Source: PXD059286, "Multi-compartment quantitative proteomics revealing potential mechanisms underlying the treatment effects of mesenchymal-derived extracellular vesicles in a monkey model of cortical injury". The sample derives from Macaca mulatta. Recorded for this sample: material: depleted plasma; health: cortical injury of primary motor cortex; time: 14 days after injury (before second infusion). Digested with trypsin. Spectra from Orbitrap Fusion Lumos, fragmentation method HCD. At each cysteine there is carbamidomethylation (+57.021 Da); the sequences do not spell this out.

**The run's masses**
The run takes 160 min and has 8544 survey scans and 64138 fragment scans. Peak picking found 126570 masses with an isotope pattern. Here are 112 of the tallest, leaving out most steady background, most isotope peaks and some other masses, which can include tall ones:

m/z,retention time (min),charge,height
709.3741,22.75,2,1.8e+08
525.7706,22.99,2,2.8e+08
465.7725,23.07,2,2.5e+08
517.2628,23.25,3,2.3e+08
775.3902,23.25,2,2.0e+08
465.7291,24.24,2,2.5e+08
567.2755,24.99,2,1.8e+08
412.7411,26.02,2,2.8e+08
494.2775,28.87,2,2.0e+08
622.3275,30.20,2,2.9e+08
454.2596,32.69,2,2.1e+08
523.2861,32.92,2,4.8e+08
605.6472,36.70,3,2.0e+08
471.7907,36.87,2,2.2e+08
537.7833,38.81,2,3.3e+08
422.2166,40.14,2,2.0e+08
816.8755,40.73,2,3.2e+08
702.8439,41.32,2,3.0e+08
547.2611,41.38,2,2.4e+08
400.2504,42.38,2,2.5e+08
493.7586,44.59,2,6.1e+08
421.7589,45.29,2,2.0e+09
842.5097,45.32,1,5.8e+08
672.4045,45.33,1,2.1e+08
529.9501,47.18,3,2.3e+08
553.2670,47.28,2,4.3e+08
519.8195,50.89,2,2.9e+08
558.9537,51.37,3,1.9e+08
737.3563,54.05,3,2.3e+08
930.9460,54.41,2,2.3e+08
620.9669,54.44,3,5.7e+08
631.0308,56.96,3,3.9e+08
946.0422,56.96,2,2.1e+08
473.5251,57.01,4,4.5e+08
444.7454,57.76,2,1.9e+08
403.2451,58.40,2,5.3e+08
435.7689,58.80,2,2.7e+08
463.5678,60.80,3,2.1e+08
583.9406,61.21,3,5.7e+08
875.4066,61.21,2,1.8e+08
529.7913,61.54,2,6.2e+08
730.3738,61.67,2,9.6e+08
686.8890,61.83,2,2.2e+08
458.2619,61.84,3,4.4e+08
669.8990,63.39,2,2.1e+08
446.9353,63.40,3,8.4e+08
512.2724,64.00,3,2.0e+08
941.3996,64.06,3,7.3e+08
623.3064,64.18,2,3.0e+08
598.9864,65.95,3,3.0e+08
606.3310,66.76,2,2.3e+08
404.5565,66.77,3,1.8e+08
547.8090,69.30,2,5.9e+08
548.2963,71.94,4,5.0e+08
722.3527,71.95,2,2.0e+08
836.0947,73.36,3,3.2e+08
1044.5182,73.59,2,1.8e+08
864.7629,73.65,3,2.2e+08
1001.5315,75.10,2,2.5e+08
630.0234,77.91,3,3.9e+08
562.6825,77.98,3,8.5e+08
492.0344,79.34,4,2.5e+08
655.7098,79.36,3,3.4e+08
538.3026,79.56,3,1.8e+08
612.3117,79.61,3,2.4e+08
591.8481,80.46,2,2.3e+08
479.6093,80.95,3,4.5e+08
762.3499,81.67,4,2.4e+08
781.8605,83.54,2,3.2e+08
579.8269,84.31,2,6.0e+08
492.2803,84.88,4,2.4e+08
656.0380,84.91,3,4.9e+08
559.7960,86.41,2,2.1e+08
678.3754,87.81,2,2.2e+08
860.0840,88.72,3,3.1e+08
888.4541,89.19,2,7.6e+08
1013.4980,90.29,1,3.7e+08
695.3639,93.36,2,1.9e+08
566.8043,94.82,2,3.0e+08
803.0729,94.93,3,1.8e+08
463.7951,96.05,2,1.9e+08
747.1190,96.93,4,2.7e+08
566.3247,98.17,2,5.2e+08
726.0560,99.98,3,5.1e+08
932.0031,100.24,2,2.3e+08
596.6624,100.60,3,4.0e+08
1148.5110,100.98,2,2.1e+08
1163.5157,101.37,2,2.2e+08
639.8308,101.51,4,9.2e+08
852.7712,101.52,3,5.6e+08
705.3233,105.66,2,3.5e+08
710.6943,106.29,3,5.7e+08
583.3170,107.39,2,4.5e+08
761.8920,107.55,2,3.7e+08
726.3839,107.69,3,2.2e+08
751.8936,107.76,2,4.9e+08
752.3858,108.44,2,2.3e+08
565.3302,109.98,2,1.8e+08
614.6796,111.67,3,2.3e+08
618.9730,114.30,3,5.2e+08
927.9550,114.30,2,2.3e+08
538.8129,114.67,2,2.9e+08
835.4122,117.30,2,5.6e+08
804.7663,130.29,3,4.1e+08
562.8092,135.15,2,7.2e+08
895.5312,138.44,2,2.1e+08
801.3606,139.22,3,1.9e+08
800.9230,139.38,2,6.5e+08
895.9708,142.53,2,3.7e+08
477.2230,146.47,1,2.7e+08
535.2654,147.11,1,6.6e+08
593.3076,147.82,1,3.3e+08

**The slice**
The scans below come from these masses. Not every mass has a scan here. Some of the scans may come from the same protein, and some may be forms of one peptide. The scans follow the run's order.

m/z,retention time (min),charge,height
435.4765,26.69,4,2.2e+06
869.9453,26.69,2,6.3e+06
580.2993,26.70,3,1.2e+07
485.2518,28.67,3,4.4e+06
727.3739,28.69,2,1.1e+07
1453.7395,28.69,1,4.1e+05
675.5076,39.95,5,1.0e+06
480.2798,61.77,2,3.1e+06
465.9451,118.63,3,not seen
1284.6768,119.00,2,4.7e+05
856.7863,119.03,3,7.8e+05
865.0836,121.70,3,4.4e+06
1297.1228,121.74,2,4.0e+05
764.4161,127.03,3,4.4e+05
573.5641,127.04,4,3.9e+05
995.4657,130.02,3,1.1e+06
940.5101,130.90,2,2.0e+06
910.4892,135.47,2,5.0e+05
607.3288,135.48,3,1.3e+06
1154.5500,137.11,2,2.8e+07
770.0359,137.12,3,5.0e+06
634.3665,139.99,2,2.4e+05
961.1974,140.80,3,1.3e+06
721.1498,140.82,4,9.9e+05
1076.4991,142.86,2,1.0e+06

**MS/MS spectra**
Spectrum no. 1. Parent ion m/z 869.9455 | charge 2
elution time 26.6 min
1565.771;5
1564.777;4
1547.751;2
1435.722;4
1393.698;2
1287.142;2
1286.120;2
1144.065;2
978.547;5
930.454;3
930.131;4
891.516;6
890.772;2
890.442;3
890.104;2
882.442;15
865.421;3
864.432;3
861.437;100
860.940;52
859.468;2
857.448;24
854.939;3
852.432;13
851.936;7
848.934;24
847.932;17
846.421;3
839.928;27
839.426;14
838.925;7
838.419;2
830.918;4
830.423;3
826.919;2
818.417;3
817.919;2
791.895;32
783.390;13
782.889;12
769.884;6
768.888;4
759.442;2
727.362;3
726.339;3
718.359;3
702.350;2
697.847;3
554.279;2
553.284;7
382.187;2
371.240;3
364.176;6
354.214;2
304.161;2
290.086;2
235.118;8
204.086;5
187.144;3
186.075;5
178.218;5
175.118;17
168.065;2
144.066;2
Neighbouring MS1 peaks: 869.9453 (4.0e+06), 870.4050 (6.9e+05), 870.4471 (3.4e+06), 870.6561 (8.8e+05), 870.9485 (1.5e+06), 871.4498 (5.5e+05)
Suggested sequence: TLRVQGSDYSATRER (confidence 90%)
Peak annotations:
1565.771;5 b14 isotope
1564.777;4 b14
1547.751;2 b14-17
1435.722;4 b13
1393.698;2 ?
1287.142;2 ?
1286.120;2 ?
1144.065;2 ?
978.547;5 ?
930.454;3 ?
930.131;4 ?
891.516;6 ?
890.772;2 ?
890.442;3 ?
890.104;2 ?
882.442;15 y7
865.421;3 y7-17
864.432;3 y7-18
861.437;100 prec-17^2+
860.940;52 prec-18^2+
859.468;2 ?
857.448;24 b8
854.939;3 ?
852.432;13 ?
851.936;7 ?
848.934;24 ?
847.932;17 ?
846.421;3 ?
839.928;27 ?
839.426;14 b8-18
838.925;7 ?
838.419;2 ?
830.918;4 ?
830.423;3 ?
826.919;2 ?
818.417;3 ?
817.919;2 ?
791.895;32 ?
783.390;13 b14^2+ isotope
782.889;12 b14^2+
769.884;6 ?
768.888;4 ?
759.442;2 ?
727.362;3 ?
726.339;3 ?
718.359;3 b13^2+
702.350;2 y6-17
697.847;3 ?
554.279;2 b10^2+
553.284;7 ?
382.187;2 ?
371.240;3 b3
364.176;6 ?
354.214;2 b3-17
304.161;2 y2
290.086;2 ?
235.118;8 ?
204.086;5 ?
187.144;3 a2
186.075;5 ?
178.218;5 ?
175.118;17 y1
168.065;2 ?
144.066;2 ?

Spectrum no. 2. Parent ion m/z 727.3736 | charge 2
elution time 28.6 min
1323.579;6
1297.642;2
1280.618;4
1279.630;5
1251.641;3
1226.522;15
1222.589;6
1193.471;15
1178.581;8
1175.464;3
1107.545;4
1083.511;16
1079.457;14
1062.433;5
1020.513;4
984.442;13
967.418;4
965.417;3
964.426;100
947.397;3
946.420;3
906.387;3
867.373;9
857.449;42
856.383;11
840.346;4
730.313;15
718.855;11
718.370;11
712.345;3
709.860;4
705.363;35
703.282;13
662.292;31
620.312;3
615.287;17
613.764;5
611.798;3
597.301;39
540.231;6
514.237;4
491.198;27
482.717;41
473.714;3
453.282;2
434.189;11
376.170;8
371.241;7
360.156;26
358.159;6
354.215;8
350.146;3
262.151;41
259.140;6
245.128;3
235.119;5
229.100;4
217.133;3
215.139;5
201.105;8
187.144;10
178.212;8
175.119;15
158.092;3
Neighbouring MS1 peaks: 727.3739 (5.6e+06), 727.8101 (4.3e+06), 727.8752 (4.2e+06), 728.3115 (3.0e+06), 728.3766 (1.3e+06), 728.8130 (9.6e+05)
Against scan 1, this peptide measures about 285.14 Da lighter. Shared peaks include scan 1's b3, b8 and y1. Moved by the same mass: that scan's b14 to 1279.630 (b12 here), y7 to 597.301 (y5 here).
Suggested sequence: TLRVQGSDYSATR (confidence 99%)
Peak annotations:
1323.579;6 ?
1297.642;2 ?
1280.618;4 ?
1279.630;5 b12
1251.641;3 a12
1226.522;15 ?
1222.589;6 y11-17
1193.471;15 ?
1178.581;8 b11
1175.464;3 ?
1107.545;4 b10
1083.511;16 y10
1079.457;14 ?
1062.433;5 ?
1020.513;4 b9
984.442;13 y9
967.418;4 y9-17
965.417;3 ?
964.426;100 ?
947.397;3 ?
946.420;3 ?
906.387;3 ?
867.373;9 ?
857.449;42 b8
856.383;11 y8
840.346;4 ?
730.313;15 ?
718.855;11 prec-17^2+
718.370;11 prec-18^2+
712.345;3 ?
709.860;4 ?
705.363;35 ?
703.282;13 ?
662.292;31 ?
620.312;3 y11^2+
615.287;17 ?
613.764;5 ?
611.798;3 y11-17^2+
597.301;39 y5
540.231;6 ?
514.237;4 ?
491.198;27 ?
482.717;41 ?
473.714;3 ?
453.282;2 b4-17
434.189;11 ?
376.170;8 ?
371.241;7 b3
360.156;26 ?
358.159;6 ?
354.215;8 b3-17
350.146;3 ?
262.151;41 ?
259.140;6 y2-17
245.128;3 ?
235.119;5 ?
229.100;4 ?
217.133;3 ?
215.139;5 b2
201.105;8 ?
187.144;10 a2
178.212;8 ?
175.119;15 y1
158.092;3 y1-17
Likely co-fragmented peptide: MPFDPHDTHDSR [z=2] - b2 (229.100), y2 (262.151), b3 (376.170), b4 (491.198), y4 (514.237), y5 (615.287), y6 (730.313), y7 (867.373), y8 (964.426), y9 (1079.457), b10 (1193.471), y10 (1226.522), y11 (1323.579)

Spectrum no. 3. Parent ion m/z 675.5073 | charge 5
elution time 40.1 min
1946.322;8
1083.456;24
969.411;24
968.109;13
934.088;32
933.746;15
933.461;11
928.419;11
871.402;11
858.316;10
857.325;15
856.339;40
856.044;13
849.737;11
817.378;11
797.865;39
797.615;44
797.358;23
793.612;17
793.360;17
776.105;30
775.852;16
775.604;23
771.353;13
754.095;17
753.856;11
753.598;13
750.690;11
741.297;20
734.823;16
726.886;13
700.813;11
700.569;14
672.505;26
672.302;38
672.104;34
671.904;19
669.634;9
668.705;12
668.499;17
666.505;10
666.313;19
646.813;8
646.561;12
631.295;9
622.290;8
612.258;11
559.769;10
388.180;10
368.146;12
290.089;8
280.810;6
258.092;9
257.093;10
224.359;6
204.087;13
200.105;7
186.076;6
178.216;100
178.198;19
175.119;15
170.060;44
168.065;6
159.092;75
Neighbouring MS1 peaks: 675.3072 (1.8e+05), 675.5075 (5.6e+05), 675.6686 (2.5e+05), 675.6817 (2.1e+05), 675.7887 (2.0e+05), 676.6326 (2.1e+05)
Suggested sequence: unidentified

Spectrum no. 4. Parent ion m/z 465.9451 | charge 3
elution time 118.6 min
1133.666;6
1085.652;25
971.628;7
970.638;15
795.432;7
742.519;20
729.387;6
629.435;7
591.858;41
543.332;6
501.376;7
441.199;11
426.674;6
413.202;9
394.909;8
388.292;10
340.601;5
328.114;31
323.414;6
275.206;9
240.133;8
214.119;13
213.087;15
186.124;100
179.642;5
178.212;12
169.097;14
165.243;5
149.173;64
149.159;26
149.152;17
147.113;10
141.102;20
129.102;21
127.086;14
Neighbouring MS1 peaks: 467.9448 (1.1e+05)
Suggested sequence: NVPDDILQLLKK (confidence 99%)
Peak annotations:
1133.666;6 ?
1085.652;25 y9
971.628;7 ?
970.638;15 y8
795.432;7 ?
742.519;20 y6
729.387;6 ?
629.435;7 y5
591.858;41 y10^2+
543.332;6 y9^2+
501.376;7 y4
441.199;11 internal PDDI
426.674;6 ?
413.202;9 ?
394.909;8 y10^3+
388.292;10 y3
340.601;5 ?
328.114;31 internal PDD
323.414;6 ?
275.206;9 y2
240.133;8 ?
214.119;13 b2
213.087;15 internal PD
186.124;100 a2
179.642;5 ?
178.212;12 ?
169.097;14 ?
165.243;5 ?
149.173;64 ?
149.159;26 ?
149.152;17 ?
147.113;10 y1
141.102;20 ?
129.102;21 y1-18
127.086;14 ?

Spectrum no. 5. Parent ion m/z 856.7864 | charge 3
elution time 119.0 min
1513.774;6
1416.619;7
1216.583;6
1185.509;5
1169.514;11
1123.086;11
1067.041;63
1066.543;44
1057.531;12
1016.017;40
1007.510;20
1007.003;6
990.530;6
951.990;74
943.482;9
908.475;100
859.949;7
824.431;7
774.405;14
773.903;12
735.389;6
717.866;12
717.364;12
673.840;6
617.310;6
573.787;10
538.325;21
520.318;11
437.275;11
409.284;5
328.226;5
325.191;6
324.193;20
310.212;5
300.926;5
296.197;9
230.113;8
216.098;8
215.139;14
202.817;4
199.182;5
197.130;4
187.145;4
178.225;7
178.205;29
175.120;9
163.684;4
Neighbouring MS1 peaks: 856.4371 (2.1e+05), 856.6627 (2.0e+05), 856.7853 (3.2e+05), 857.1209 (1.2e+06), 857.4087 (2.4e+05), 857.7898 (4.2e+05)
Suggested sequence: (pyro)-QVILTQSPATLSLSPGERATLSCR (confidence 99%)
Peak annotations:
1513.774;6 ?
1416.619;7 ?
1216.583;6 y11-17
1185.509;5 ?
1169.514;11 ?
1123.086;11 y21^2+
1067.041;63 y20^2+ isotope
1066.543;44 y20^2+
1057.531;12 y20-18^2+
1016.017;40 y19^2+
1007.510;20 y19-17^2+
1007.003;6 ?
990.530;6 ?
951.990;74 y18^2+
943.482;9 y18-17^2+
908.475;100 y17^2+
859.949;7 y16^2+
824.431;7 y15^2+
774.405;14 y14^2+ isotope
773.903;12 y14^2+
735.389;6 ?
717.866;12 y13^2+ isotope
717.364;12 y13^2+
673.840;6 ?
617.310;6 y11^2+
573.787;10 y10^2+
538.325;21 b5
520.318;11 b5-18
437.275;11 b4
409.284;5 a4
328.226;5 internal ILT
325.191;6 ?
324.193;20 b3
310.212;5 internal ILT-18
300.926;5 ?
296.197;9 a3
230.113;8 internal TQ
216.098;8 internal QS
215.139;14 internal LT
202.817;4 ?
199.182;5 ?
197.130;4 internal LT-18
187.145;4 internal LT-28
178.225;7 ?
178.205;29 ?
175.120;9 y1
163.684;4 ?

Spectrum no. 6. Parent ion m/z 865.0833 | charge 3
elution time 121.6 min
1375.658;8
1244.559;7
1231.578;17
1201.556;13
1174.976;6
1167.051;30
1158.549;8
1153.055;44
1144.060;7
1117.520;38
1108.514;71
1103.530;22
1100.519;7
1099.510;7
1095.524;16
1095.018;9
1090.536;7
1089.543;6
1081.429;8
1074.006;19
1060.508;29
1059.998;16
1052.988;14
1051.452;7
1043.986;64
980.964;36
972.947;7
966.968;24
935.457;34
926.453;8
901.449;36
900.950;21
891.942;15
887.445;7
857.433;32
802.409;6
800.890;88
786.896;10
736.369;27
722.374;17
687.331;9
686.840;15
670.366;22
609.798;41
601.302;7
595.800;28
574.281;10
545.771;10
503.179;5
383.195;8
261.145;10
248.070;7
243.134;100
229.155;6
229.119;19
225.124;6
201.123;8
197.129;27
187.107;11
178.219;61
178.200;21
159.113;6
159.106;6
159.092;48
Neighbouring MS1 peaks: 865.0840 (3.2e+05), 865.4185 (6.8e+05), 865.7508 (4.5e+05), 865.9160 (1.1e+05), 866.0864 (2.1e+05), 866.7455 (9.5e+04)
Suggested sequence: ERRLDYQEGAPGVEISCWSVEL (confidence 99%)
Peak annotations:
1375.658;8 y12
1244.559;7 ?
1231.578;17 b21^2+
1201.556;13 b10-17
1174.976;6 ?
1167.051;30 b20^2+
1158.549;8 b20-17^2+
1153.055;44 ?
1144.060;7 ?
1117.520;38 b19^2+
1108.514;71 b19-18^2+
1103.530;22 ?
1100.519;7 ?
1099.510;7 ?
1095.524;16 ?
1095.018;9 ?
1090.536;7 b8
1089.543;6 ?
1081.429;8 ?
1074.006;19 b18^2+
1060.508;29 ?
1059.998;16 ?
1052.988;14 ?
1051.452;7 ?
1043.986;64 ?
980.964;36 b17^2+
972.947;7 ?
966.968;24 ?
935.457;34 ?
926.453;8 ?
901.449;36 b16^2+ isotope
900.950;21 b16^2+
891.942;15 b16-18^2+
887.445;7 ?
857.433;32 b15^2+
802.409;6 ?
800.890;88 b14^2+
786.896;10 ?
736.369;27 b13^2+
722.374;17 ?
687.331;9 ?
686.840;15 b12^2+
670.366;22 b5
609.798;41 b10^2+
601.302;7 ?
595.800;28 ?
574.281;10 b9^2+
545.771;10 b8^2+
503.179;5 ?
383.195;8 internal PGVE
261.145;10 y2
248.070;7 internal SC
243.134;100 y2-18
229.155;6 ?
229.119;19 internal LD
225.124;6 ?
201.123;8 internal IS
197.129;27 ?
187.107;11 internal SV
178.219;61 ?
178.200;21 ?
159.113;6 internal SV-28
159.106;6 ?
159.092;48 imm W

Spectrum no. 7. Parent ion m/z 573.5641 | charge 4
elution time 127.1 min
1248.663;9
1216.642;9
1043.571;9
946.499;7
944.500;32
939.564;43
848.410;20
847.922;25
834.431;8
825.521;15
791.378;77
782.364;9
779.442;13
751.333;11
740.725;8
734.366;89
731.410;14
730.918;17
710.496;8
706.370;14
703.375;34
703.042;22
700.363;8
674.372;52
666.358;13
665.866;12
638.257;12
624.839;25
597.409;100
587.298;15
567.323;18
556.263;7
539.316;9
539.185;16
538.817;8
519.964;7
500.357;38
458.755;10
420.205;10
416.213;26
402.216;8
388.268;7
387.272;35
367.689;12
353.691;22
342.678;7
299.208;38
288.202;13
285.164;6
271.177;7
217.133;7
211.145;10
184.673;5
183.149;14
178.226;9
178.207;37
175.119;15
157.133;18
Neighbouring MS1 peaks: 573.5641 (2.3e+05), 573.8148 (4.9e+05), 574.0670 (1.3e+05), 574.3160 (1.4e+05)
Suggested sequence: ALMRDFPLVDGHNDLPLVLR (confidence 99%)
Peak annotations:
1248.663;9 y11
1216.642;9 ?
1043.571;9 b9
946.499;7 ?
944.500;32 b8
939.564;43 y8
848.410;20 ?
847.922;25 b15^2+
834.431;8 ?
825.521;15 y7
791.378;77 b14^2+
782.364;9 ?
779.442;13 y14^2+
751.333;11 ?
740.725;8 ?
734.366;89 b6
731.410;14 ?
730.918;17 y13^2+
710.496;8 y6
706.370;14 a6
703.375;34 y18^3+ isotope
703.042;22 y18^3+
700.363;8 ?
674.372;52 y12^2+
666.358;13 ?
665.866;12 y12-17^2+
638.257;12 ?
624.839;25 y11^2+
597.409;100 y5
587.298;15 b5
567.323;18 y10^2+
556.263;7 ?
539.316;9 y9^2+ isotope
539.185;16 ?
538.817;8 y9^2+
519.964;7 y14^3+
500.357;38 y4
458.755;10 ?
420.205;10 ?
416.213;26 b7^2+
402.216;8 ?
388.268;7 ?
387.272;35 y3
367.689;12 b6^2+
353.691;22 ?
342.678;7 ?
299.208;38 y5^2+
288.202;13 y2
285.164;6 ?
271.177;7 y2-17
217.133;7 ?
211.145;10 internal PL
184.673;5 ?
183.149;14 internal PL-28
178.226;9 ?
178.207;37 ?
175.119;15 y1
157.133;18 a2

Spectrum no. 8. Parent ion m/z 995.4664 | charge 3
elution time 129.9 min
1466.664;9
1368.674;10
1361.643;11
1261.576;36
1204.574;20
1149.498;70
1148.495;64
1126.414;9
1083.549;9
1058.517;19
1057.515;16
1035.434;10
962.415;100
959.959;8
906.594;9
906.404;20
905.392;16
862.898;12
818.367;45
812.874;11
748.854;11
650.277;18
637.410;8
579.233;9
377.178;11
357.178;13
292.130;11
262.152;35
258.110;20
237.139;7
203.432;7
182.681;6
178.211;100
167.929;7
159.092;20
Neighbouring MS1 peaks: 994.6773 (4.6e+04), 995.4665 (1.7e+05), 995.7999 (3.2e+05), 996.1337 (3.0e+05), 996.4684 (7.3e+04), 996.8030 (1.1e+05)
Suggested sequence: FSSHVGGSLGQFYQEVLWGSPAASDDSR (confidence 90%)
Peak annotations:
1466.664;9 ?
1368.674;10 ?
1361.643;11 ?
1261.576;36 y12
1204.574;20 b12
1149.498;70 y11 isotope
1148.495;64 y11
1126.414;9 ?
1083.549;9 ?
1058.517;19 b11 isotope
1057.515;16 b11
1035.434;10 ?
962.415;100 y10
959.959;8 ?
906.594;9 ?
906.404;20 ?
905.392;16 y9
862.898;12 ?
818.367;45 y8
812.874;11 b15^2+
748.854;11 ?
650.277;18 y6
637.410;8 ?
579.233;9 y5
377.178;11 y3
357.178;13 internal QEV
292.130;11 internal YQ
262.152;35 y2
258.110;20 internal QE
237.139;7 ?
203.432;7 ?
182.681;6 ?
178.211;100 ?
167.929;7 ?
159.092;20 imm W

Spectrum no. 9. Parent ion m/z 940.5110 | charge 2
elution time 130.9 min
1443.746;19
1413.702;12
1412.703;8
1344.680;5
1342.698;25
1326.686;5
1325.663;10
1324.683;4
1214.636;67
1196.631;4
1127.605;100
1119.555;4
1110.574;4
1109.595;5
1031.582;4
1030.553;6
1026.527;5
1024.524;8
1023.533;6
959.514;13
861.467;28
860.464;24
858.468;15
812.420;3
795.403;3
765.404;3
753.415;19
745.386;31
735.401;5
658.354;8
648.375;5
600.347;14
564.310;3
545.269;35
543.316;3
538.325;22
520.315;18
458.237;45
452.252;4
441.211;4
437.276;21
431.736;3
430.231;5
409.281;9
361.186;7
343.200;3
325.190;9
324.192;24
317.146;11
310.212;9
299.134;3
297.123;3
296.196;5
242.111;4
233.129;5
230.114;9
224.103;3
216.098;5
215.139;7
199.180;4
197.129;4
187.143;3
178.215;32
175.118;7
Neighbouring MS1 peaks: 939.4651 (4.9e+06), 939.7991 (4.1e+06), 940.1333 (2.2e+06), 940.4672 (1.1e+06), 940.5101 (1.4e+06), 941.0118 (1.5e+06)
Against scan 5, the neutral mass is about 688.33 Da lighter. Shared peaks include that scan's b3, b4, b5 and y1. Shifted by that mass, divided by the ion's charge: that scan's y17^2+ to 564.310 (y11^2+ here).
Suggested sequence: (pyro)-QVILTQSPATLSLSPGER (confidence 99%)
Peak annotations:
1443.746;19 y14
1413.702;12 ?
1412.703;8 ?
1344.680;5 ?
1342.698;25 y13
1326.686;5 ?
1325.663;10 y13-17
1324.683;4 y13-18
1214.636;67 y12
1196.631;4 y12-18
1127.605;100 y11
1119.555;4 ?
1110.574;4 y11-17
1109.595;5 y11-18
1031.582;4 ?
1030.553;6 y10
1026.527;5 ?
1024.524;8 ?
1023.533;6 ?
959.514;13 y9
861.467;28 ?
860.464;24 ?
858.468;15 y8
812.420;3 ?
795.403;3 ?
765.404;3 ?
753.415;19 b7
745.386;31 y7
735.401;5 b7-18
658.354;8 y6
648.375;5 b6-18
600.347;14 ?
564.310;3 y11^2+
545.269;35 y5
543.316;3 ?
538.325;22 b5
520.315;18 b5-18
458.237;45 y4
452.252;4 ?
441.211;4 y4-17
437.276;21 b4
431.736;3 ?
430.231;5 internal LTQS
409.281;9 a4
361.186;7 y3
343.200;3 internal LTQ
325.190;9 internal LTQ-18
324.192;24 b3
317.146;11 internal TQS
310.212;9 ?
299.134;3 internal TQS-18
297.123;3 ?
296.196;5 a3
242.111;4 ?
233.129;5 ?
230.114;9 internal TQ
224.103;3 ?
216.098;5 internal QS
215.139;7 internal LT
199.180;4 ?
197.129;4 internal LT-18
187.143;3 internal LT-28
178.215;32 ?
175.118;7 y1

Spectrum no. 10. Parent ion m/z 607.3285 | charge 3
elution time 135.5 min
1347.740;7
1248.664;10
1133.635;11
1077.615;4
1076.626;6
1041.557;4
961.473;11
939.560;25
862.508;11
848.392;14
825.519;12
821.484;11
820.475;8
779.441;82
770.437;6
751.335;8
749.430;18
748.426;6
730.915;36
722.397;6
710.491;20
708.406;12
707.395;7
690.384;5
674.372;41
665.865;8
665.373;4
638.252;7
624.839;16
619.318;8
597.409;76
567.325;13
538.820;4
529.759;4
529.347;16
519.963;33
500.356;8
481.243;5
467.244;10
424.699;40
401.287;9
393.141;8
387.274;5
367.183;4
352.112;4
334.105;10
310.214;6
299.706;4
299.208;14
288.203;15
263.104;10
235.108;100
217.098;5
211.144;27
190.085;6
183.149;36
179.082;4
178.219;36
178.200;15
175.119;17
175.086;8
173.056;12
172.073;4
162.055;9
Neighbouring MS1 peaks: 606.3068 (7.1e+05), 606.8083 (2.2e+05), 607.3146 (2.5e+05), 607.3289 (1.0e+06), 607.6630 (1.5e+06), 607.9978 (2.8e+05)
Relative to scan 7, this peptide measures about 471.26 Da lighter. Shared peaks include that scan's y9^2+, y10^2+, y11, y11^2+, y12^2+, y13^2+, y14^2+ and y14^3+. Shifted by that mass: that scan's b6 to 263.104 (b2 here).
Suggested sequence: DFPLVDGHNDLPLVLR (confidence 99%)
Peak annotations:
1347.740;7 y12
1248.664;10 y11
1133.635;11 y10
1077.615;4 ?
1076.626;6 y9
1041.557;4 ?
961.473;11 ?
939.560;25 y8
862.508;11 ?
848.392;14 ?
825.519;12 y7
821.484;11 ?
820.475;8 ?
779.441;82 y14^2+
770.437;6 y14-18^2+
751.335;8 ?
749.430;18 ?
748.426;6 ?
730.915;36 y13^2+
722.397;6 y13-17^2+
710.491;20 y6
708.406;12 ?
707.395;7 ?
690.384;5 ?
674.372;41 y12^2+
665.865;8 y12-17^2+
665.373;4 y12-18^2+
638.252;7 ?
624.839;16 y11^2+
619.318;8 internal PLVDGH
597.409;76 y5
567.325;13 y10^2+
538.820;4 y9^2+
529.759;4 ?
529.347;16 ?
519.963;33 y14^3+
500.356;8 y4
481.243;5 ?
467.244;10 ?
424.699;40 ?
401.287;9 ?
393.141;8 ?
387.274;5 y3
367.183;4 ?
352.112;4 ?
334.105;10 ?
310.214;6 internal PLV
299.706;4 ?
299.208;14 y5^2+
288.203;15 y2
263.104;10 b2
235.108;100 a2
217.098;5 ?
211.144;27 internal PL
190.085;6 ?
183.149;36 internal PL-28
179.082;4 ?
178.219;36 ?
178.200;15 ?
175.119;17 y1
175.086;8 ?
173.056;12 internal DG
172.073;4 ?
162.055;9 ?

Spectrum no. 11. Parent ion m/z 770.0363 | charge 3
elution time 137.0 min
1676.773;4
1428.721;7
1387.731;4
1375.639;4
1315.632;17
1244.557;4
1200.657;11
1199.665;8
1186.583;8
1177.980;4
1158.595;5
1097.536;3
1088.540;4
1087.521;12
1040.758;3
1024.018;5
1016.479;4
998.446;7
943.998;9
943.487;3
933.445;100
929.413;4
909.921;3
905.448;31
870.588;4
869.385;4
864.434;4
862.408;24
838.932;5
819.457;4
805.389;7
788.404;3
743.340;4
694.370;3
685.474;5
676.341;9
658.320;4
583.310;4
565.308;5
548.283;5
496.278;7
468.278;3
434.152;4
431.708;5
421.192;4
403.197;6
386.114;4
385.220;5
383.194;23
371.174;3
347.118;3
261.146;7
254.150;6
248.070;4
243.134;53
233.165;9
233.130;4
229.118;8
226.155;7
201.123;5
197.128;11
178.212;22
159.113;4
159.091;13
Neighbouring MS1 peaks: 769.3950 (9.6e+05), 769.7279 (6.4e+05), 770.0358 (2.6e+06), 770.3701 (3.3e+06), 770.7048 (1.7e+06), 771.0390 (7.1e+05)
Compared with scan 6, this peptide measures about 285.14 Da lighter. Shared peaks include that scan's y2. Moved by the same mass, divided by the ion's charge: scan 6's b5 to 385.220 (b3 here), b8 to 805.389 (b6 here), b8^2+ to 403.197 (b6^2+ here), b9^2+ to 431.708 (b7^2+ here), b14^2+ to 658.320 (b12^2+ here).
Suggested sequence: RLDYQEGAPGVEISCWSVEL (confidence 99%)
Peak annotations:
1676.773;4 ?
1428.721;7 b13
1387.731;4 ?
1375.639;4 ?
1315.632;17 b12
1244.557;4 ?
1200.657;11 ?
1199.665;8 ?
1186.583;8 b11
1177.980;4 ?
1158.595;5 a11
1097.536;3 ?
1088.540;4 ?
1087.521;12 b10
1040.758;3 ?
1024.018;5 ?
1016.479;4 ?
998.446;7 ?
943.998;9 ?
943.487;3 ?
933.445;100 b8
929.413;4 ?
909.921;3 ?
905.448;31 a8
870.588;4 ?
869.385;4 ?
864.434;4 ?
862.408;24 b7
838.932;5 ?
819.457;4 ?
805.389;7 b6
788.404;3 ?
743.340;4 ?
694.370;3 ?
685.474;5 ?
676.341;9 b5
658.320;4 b12^2+
583.310;4 internal PGVEIS
565.308;5 ?
548.283;5 b4
496.278;7 internal PGVEI
468.278;3 ?
434.152;4 internal SCW
431.708;5 b7^2+
421.192;4 ?
403.197;6 b6^2+
386.114;4 ?
385.220;5 b3
383.194;23 internal PGVE
371.174;3 ?
347.118;3 internal CW
261.146;7 y2
254.150;6 internal PGV
248.070;4 internal SC
243.134;53 y2-18
233.165;9 ?
233.130;4 ?
229.118;8 internal LD
226.155;7 ?
201.123;5 internal IS
197.128;11 ?
178.212;22 ?
159.113;4 ?
159.091;13 imm W

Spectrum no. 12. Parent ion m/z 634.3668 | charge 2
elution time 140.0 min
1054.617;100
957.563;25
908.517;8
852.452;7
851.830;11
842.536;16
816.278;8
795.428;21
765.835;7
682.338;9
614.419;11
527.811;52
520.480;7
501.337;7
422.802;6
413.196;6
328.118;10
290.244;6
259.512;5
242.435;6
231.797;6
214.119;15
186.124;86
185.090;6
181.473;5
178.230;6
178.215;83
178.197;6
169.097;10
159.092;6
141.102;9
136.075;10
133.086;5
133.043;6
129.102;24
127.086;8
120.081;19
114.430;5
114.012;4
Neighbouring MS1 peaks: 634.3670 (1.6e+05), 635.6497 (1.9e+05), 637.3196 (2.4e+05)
Against scan 4, this peptide measures about 128.09 Da lighter. Recurring here: scan 4's b2. Shifted by that mass, divided by the ion's charge: scan 4's y5 to 501.337 (y4 here), y6 to 614.419 (y5 here), y8 to 842.536 (y7 here), y9 to 957.563 (y8 here), y10^2+ to 527.811 (y9^2+ here).
Suggested sequence: NVPDDILQLLK (confidence 99%)
Peak annotations:
1054.617;100 y9
957.563;25 y8
908.517;8 ?
852.452;7 ?
851.830;11 ?
842.536;16 y7
816.278;8 ?
795.428;21 ?
765.835;7 ?
682.338;9 internal PDDILQ
614.419;11 y5
527.811;52 y9^2+
520.480;7 ?
501.337;7 y4
422.802;6 ?
413.196;6 ?
328.118;10 ?
290.244;6 ?
259.512;5 ?
242.435;6 ?
231.797;6 ?
214.119;15 b2
186.124;86 a2
185.090;6 ?
181.473;5 ?
178.230;6 ?
178.215;83 ?
178.197;6 ?
169.097;10 ?
159.092;6 ?
141.102;9 ?
136.075;10 ?
133.086;5 ?
133.043;6 ?
129.102;24 y1-18
127.086;8 ?
120.081;19 ?
114.430;5 ?
114.012;4 ?

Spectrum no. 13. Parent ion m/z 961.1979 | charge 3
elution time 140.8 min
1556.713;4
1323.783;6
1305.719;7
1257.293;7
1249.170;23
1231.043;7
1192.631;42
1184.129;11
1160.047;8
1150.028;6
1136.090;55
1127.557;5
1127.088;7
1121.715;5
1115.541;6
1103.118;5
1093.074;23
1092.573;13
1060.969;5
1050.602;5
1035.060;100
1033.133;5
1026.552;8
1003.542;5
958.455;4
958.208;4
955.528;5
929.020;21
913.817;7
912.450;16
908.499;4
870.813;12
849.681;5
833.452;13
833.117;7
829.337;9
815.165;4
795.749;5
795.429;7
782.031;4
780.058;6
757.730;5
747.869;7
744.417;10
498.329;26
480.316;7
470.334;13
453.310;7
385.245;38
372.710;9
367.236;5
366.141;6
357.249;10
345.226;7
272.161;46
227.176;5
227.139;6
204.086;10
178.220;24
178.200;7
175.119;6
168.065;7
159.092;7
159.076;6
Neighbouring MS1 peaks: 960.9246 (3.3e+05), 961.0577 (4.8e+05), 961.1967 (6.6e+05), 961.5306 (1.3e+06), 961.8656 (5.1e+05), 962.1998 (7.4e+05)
Suggested sequence: TGLLLLSDPDKVTIGLLSWDGRGEGLR (confidence 90%)
Peak annotations:
1556.713;4 ?
1323.783;6 ?
1305.719;7 y24^2+
1257.293;7 ?
1249.170;23 y23^2+
1231.043;7 ?
1192.631;42 y22^2+
1184.129;11 y22-17^2+
1160.047;8 ?
1150.028;6 ?
1136.090;55 y21^2+
1127.557;5 ?
1127.088;7 y21-18^2+
1121.715;5 ?
1115.541;6 ?
1103.118;5 ?
1093.074;23 y20^2+ isotope
1092.573;13 y20^2+
1060.969;5 ?
1050.602;5 ?
1035.060;100 y19^2+
1033.133;5 ?
1026.552;8 y19-17^2+
1003.542;5 ?
958.455;4 ?
958.208;4 ?
955.528;5 prec-17^3+
929.020;21 y17^2+
913.817;7 ?
912.450;16 ?
908.499;4 ?
870.813;12 y24^3+
849.681;5 ?
833.452;13 ?
833.117;7 ?
829.337;9 ?
815.165;4 ?
795.749;5 ?
795.429;7 ?
782.031;4 ?
780.058;6 ?
757.730;5 ?
747.869;7 ?
744.417;10 y7
498.329;26 b5
480.316;7 b5-18
470.334;13 a5
453.310;7 ?
385.245;38 b4
372.710;9 y7^2+
367.236;5 b4-18
366.141;6 ?
357.249;10 a4
345.226;7 y3
272.161;46 b3
227.176;5 internal LL
227.139;6 ?
204.086;10 ?
178.220;24 ?
178.200;7 ?
175.119;6 y1
168.065;7 ?
159.092;7 imm W
159.076;6 b2

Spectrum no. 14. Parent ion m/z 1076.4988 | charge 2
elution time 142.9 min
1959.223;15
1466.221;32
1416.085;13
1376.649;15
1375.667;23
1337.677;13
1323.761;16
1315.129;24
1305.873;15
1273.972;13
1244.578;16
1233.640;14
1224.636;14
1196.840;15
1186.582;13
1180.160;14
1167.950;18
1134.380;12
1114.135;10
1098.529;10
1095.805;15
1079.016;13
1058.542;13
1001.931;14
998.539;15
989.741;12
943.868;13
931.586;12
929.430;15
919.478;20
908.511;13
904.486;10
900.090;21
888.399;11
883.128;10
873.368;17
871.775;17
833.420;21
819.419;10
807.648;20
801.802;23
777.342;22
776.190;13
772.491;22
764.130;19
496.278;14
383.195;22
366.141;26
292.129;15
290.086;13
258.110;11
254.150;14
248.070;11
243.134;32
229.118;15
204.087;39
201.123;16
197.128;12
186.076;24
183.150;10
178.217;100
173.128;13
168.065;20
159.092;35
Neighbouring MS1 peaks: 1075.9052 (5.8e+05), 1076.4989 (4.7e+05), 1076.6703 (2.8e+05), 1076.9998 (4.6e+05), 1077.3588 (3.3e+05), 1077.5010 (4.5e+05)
Suggested sequence: LDYQEGAPGVEISCWSVEL (confidence 60%); alternatively anything else (confidence 40%)
Peak annotations:
1959.223;15 ?
1466.221;32 ?
1416.085;13 ?
1376.649;15 ?
1375.667;23 y12
1337.677;13 ?
1323.761;16 ?
1315.129;24 ?
1305.873;15 ?
1273.972;13 ?
1244.578;16 ?
1233.640;14 ?
1224.636;14 ?
1196.840;15 ?
1186.582;13 ?
1180.160;14 ?
1167.950;18 ?
1134.380;12 ?
1114.135;10 ?
1098.529;10 ?
1095.805;15 ?
1079.016;13 ?
1058.542;13 ?
1001.931;14 ?
998.539;15 ?
989.741;12 ?
943.868;13 ?
931.586;12 ?
929.430;15 ?
919.478;20 ?
908.511;13 ?
904.486;10 ?
900.090;21 ?
888.399;11 ?
883.128;10 ?
873.368;17 ?
871.775;17 ?
833.420;21 ?
819.419;10 ?
807.648;20 ?
801.802;23 ?
777.342;22 b7
776.190;13 ?
772.491;22 ?
764.130;19 ?
496.278;14 ?
383.195;22 ?
366.141;26 ?
292.129;15 ?
290.086;13 ?
258.110;11 ?
254.150;14 ?
248.070;11 ?
243.134;32 y2-18
229.118;15 b2
204.087;39 ?
201.123;16 a2
197.128;12 ?
186.076;24 ?
183.150;10 ?
178.217;100 ?
173.128;13 ?
168.065;20 ?
159.092;35 imm W

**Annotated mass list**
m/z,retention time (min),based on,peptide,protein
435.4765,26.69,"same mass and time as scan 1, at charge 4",TLRVQGSDYSATRER,ITIH4
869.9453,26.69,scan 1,TLRVQGSDYSATRER,ITIH4
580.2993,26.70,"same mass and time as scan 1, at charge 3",TLRVQGSDYSATRER,ITIH4
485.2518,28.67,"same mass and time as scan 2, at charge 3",TLRVQGSDYSATR,ITIH4
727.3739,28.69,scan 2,TLRVQGSDYSATR,ITIH4
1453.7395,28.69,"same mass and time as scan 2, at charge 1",TLRVQGSDYSATR,ITIH4
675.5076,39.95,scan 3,unknown,-
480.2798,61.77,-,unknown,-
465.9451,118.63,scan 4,NVPDDILQLLKK,Dipeptidase (A0A8J8XBJ6)
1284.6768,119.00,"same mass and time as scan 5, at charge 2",(pyro)-QVILTQSPATLSLSPGERATLSCR,Ig-like domain-containing protein (F7A8G3)
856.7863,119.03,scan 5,(pyro)-QVILTQSPATLSLSPGERATLSCR,Ig-like domain-containing protein (F7A8G3)
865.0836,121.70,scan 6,ERRLDYQEGAPGVEISCWSVEL,ITIH4
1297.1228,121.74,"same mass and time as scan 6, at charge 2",ERRLDYQEGAPGVEISCWSVEL,ITIH4
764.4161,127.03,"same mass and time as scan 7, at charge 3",ALMRDFPLVDGHNDLPLVLR,Dipeptidase (A0A8J8XBJ6)
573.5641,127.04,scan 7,ALMRDFPLVDGHNDLPLVLR,Dipeptidase (A0A8J8XBJ6)
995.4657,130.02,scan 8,FSSHVGGSLGQFYQEVLWGSPAASDDSR,ITIH4
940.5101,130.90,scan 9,(pyro)-QVILTQSPATLSLSPGER,Ig-like domain-containing protein (F7A8G3)
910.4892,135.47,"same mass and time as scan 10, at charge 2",DFPLVDGHNDLPLVLR,Dipeptidase (A0A8J8XBJ6)
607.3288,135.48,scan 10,DFPLVDGHNDLPLVLR,Dipeptidase (A0A8J8XBJ6)
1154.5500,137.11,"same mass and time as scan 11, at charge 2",RLDYQEGAPGVEISCWSVEL,ITIH4
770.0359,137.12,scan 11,RLDYQEGAPGVEISCWSVEL,ITIH4
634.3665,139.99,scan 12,NVPDDILQLLK,Dipeptidase (A0A8J8XBJ6)
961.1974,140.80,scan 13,TGLLLLSDPDKVTIGLLSWDGRGEGLR,ITIH4
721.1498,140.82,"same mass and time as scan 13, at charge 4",TGLLLLSDPDKVTIGLLSWDGRGEGLR,ITIH4
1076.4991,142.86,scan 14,LDYQEGAPGVEISCWSVEL (uncertain),"ITIH4, if the peptide is right"

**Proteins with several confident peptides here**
- Scans 1, 2, 6, 8, 11 and 13: 6 peptides of Inter-alpha-trypsin inhibitor heavy chain 4 (ITIH4, F7GAF7). These scans cover residues 828-854, 863-890 and 892-926 of its 926 residues. Scan 14 may belong here too.
- Scans 4, 7, 10 and 12: 4 peptides of Dipeptidase (EGK_12917, A0A8J8XBJ6). These scans cover residues 82-101 and 298-309 of its 490 residues.
- Scans 5 and 9: 2 peptides of Ig-like domain-containing protein (F7A8G3). These scans cover residues 21-44 of its 145 residues.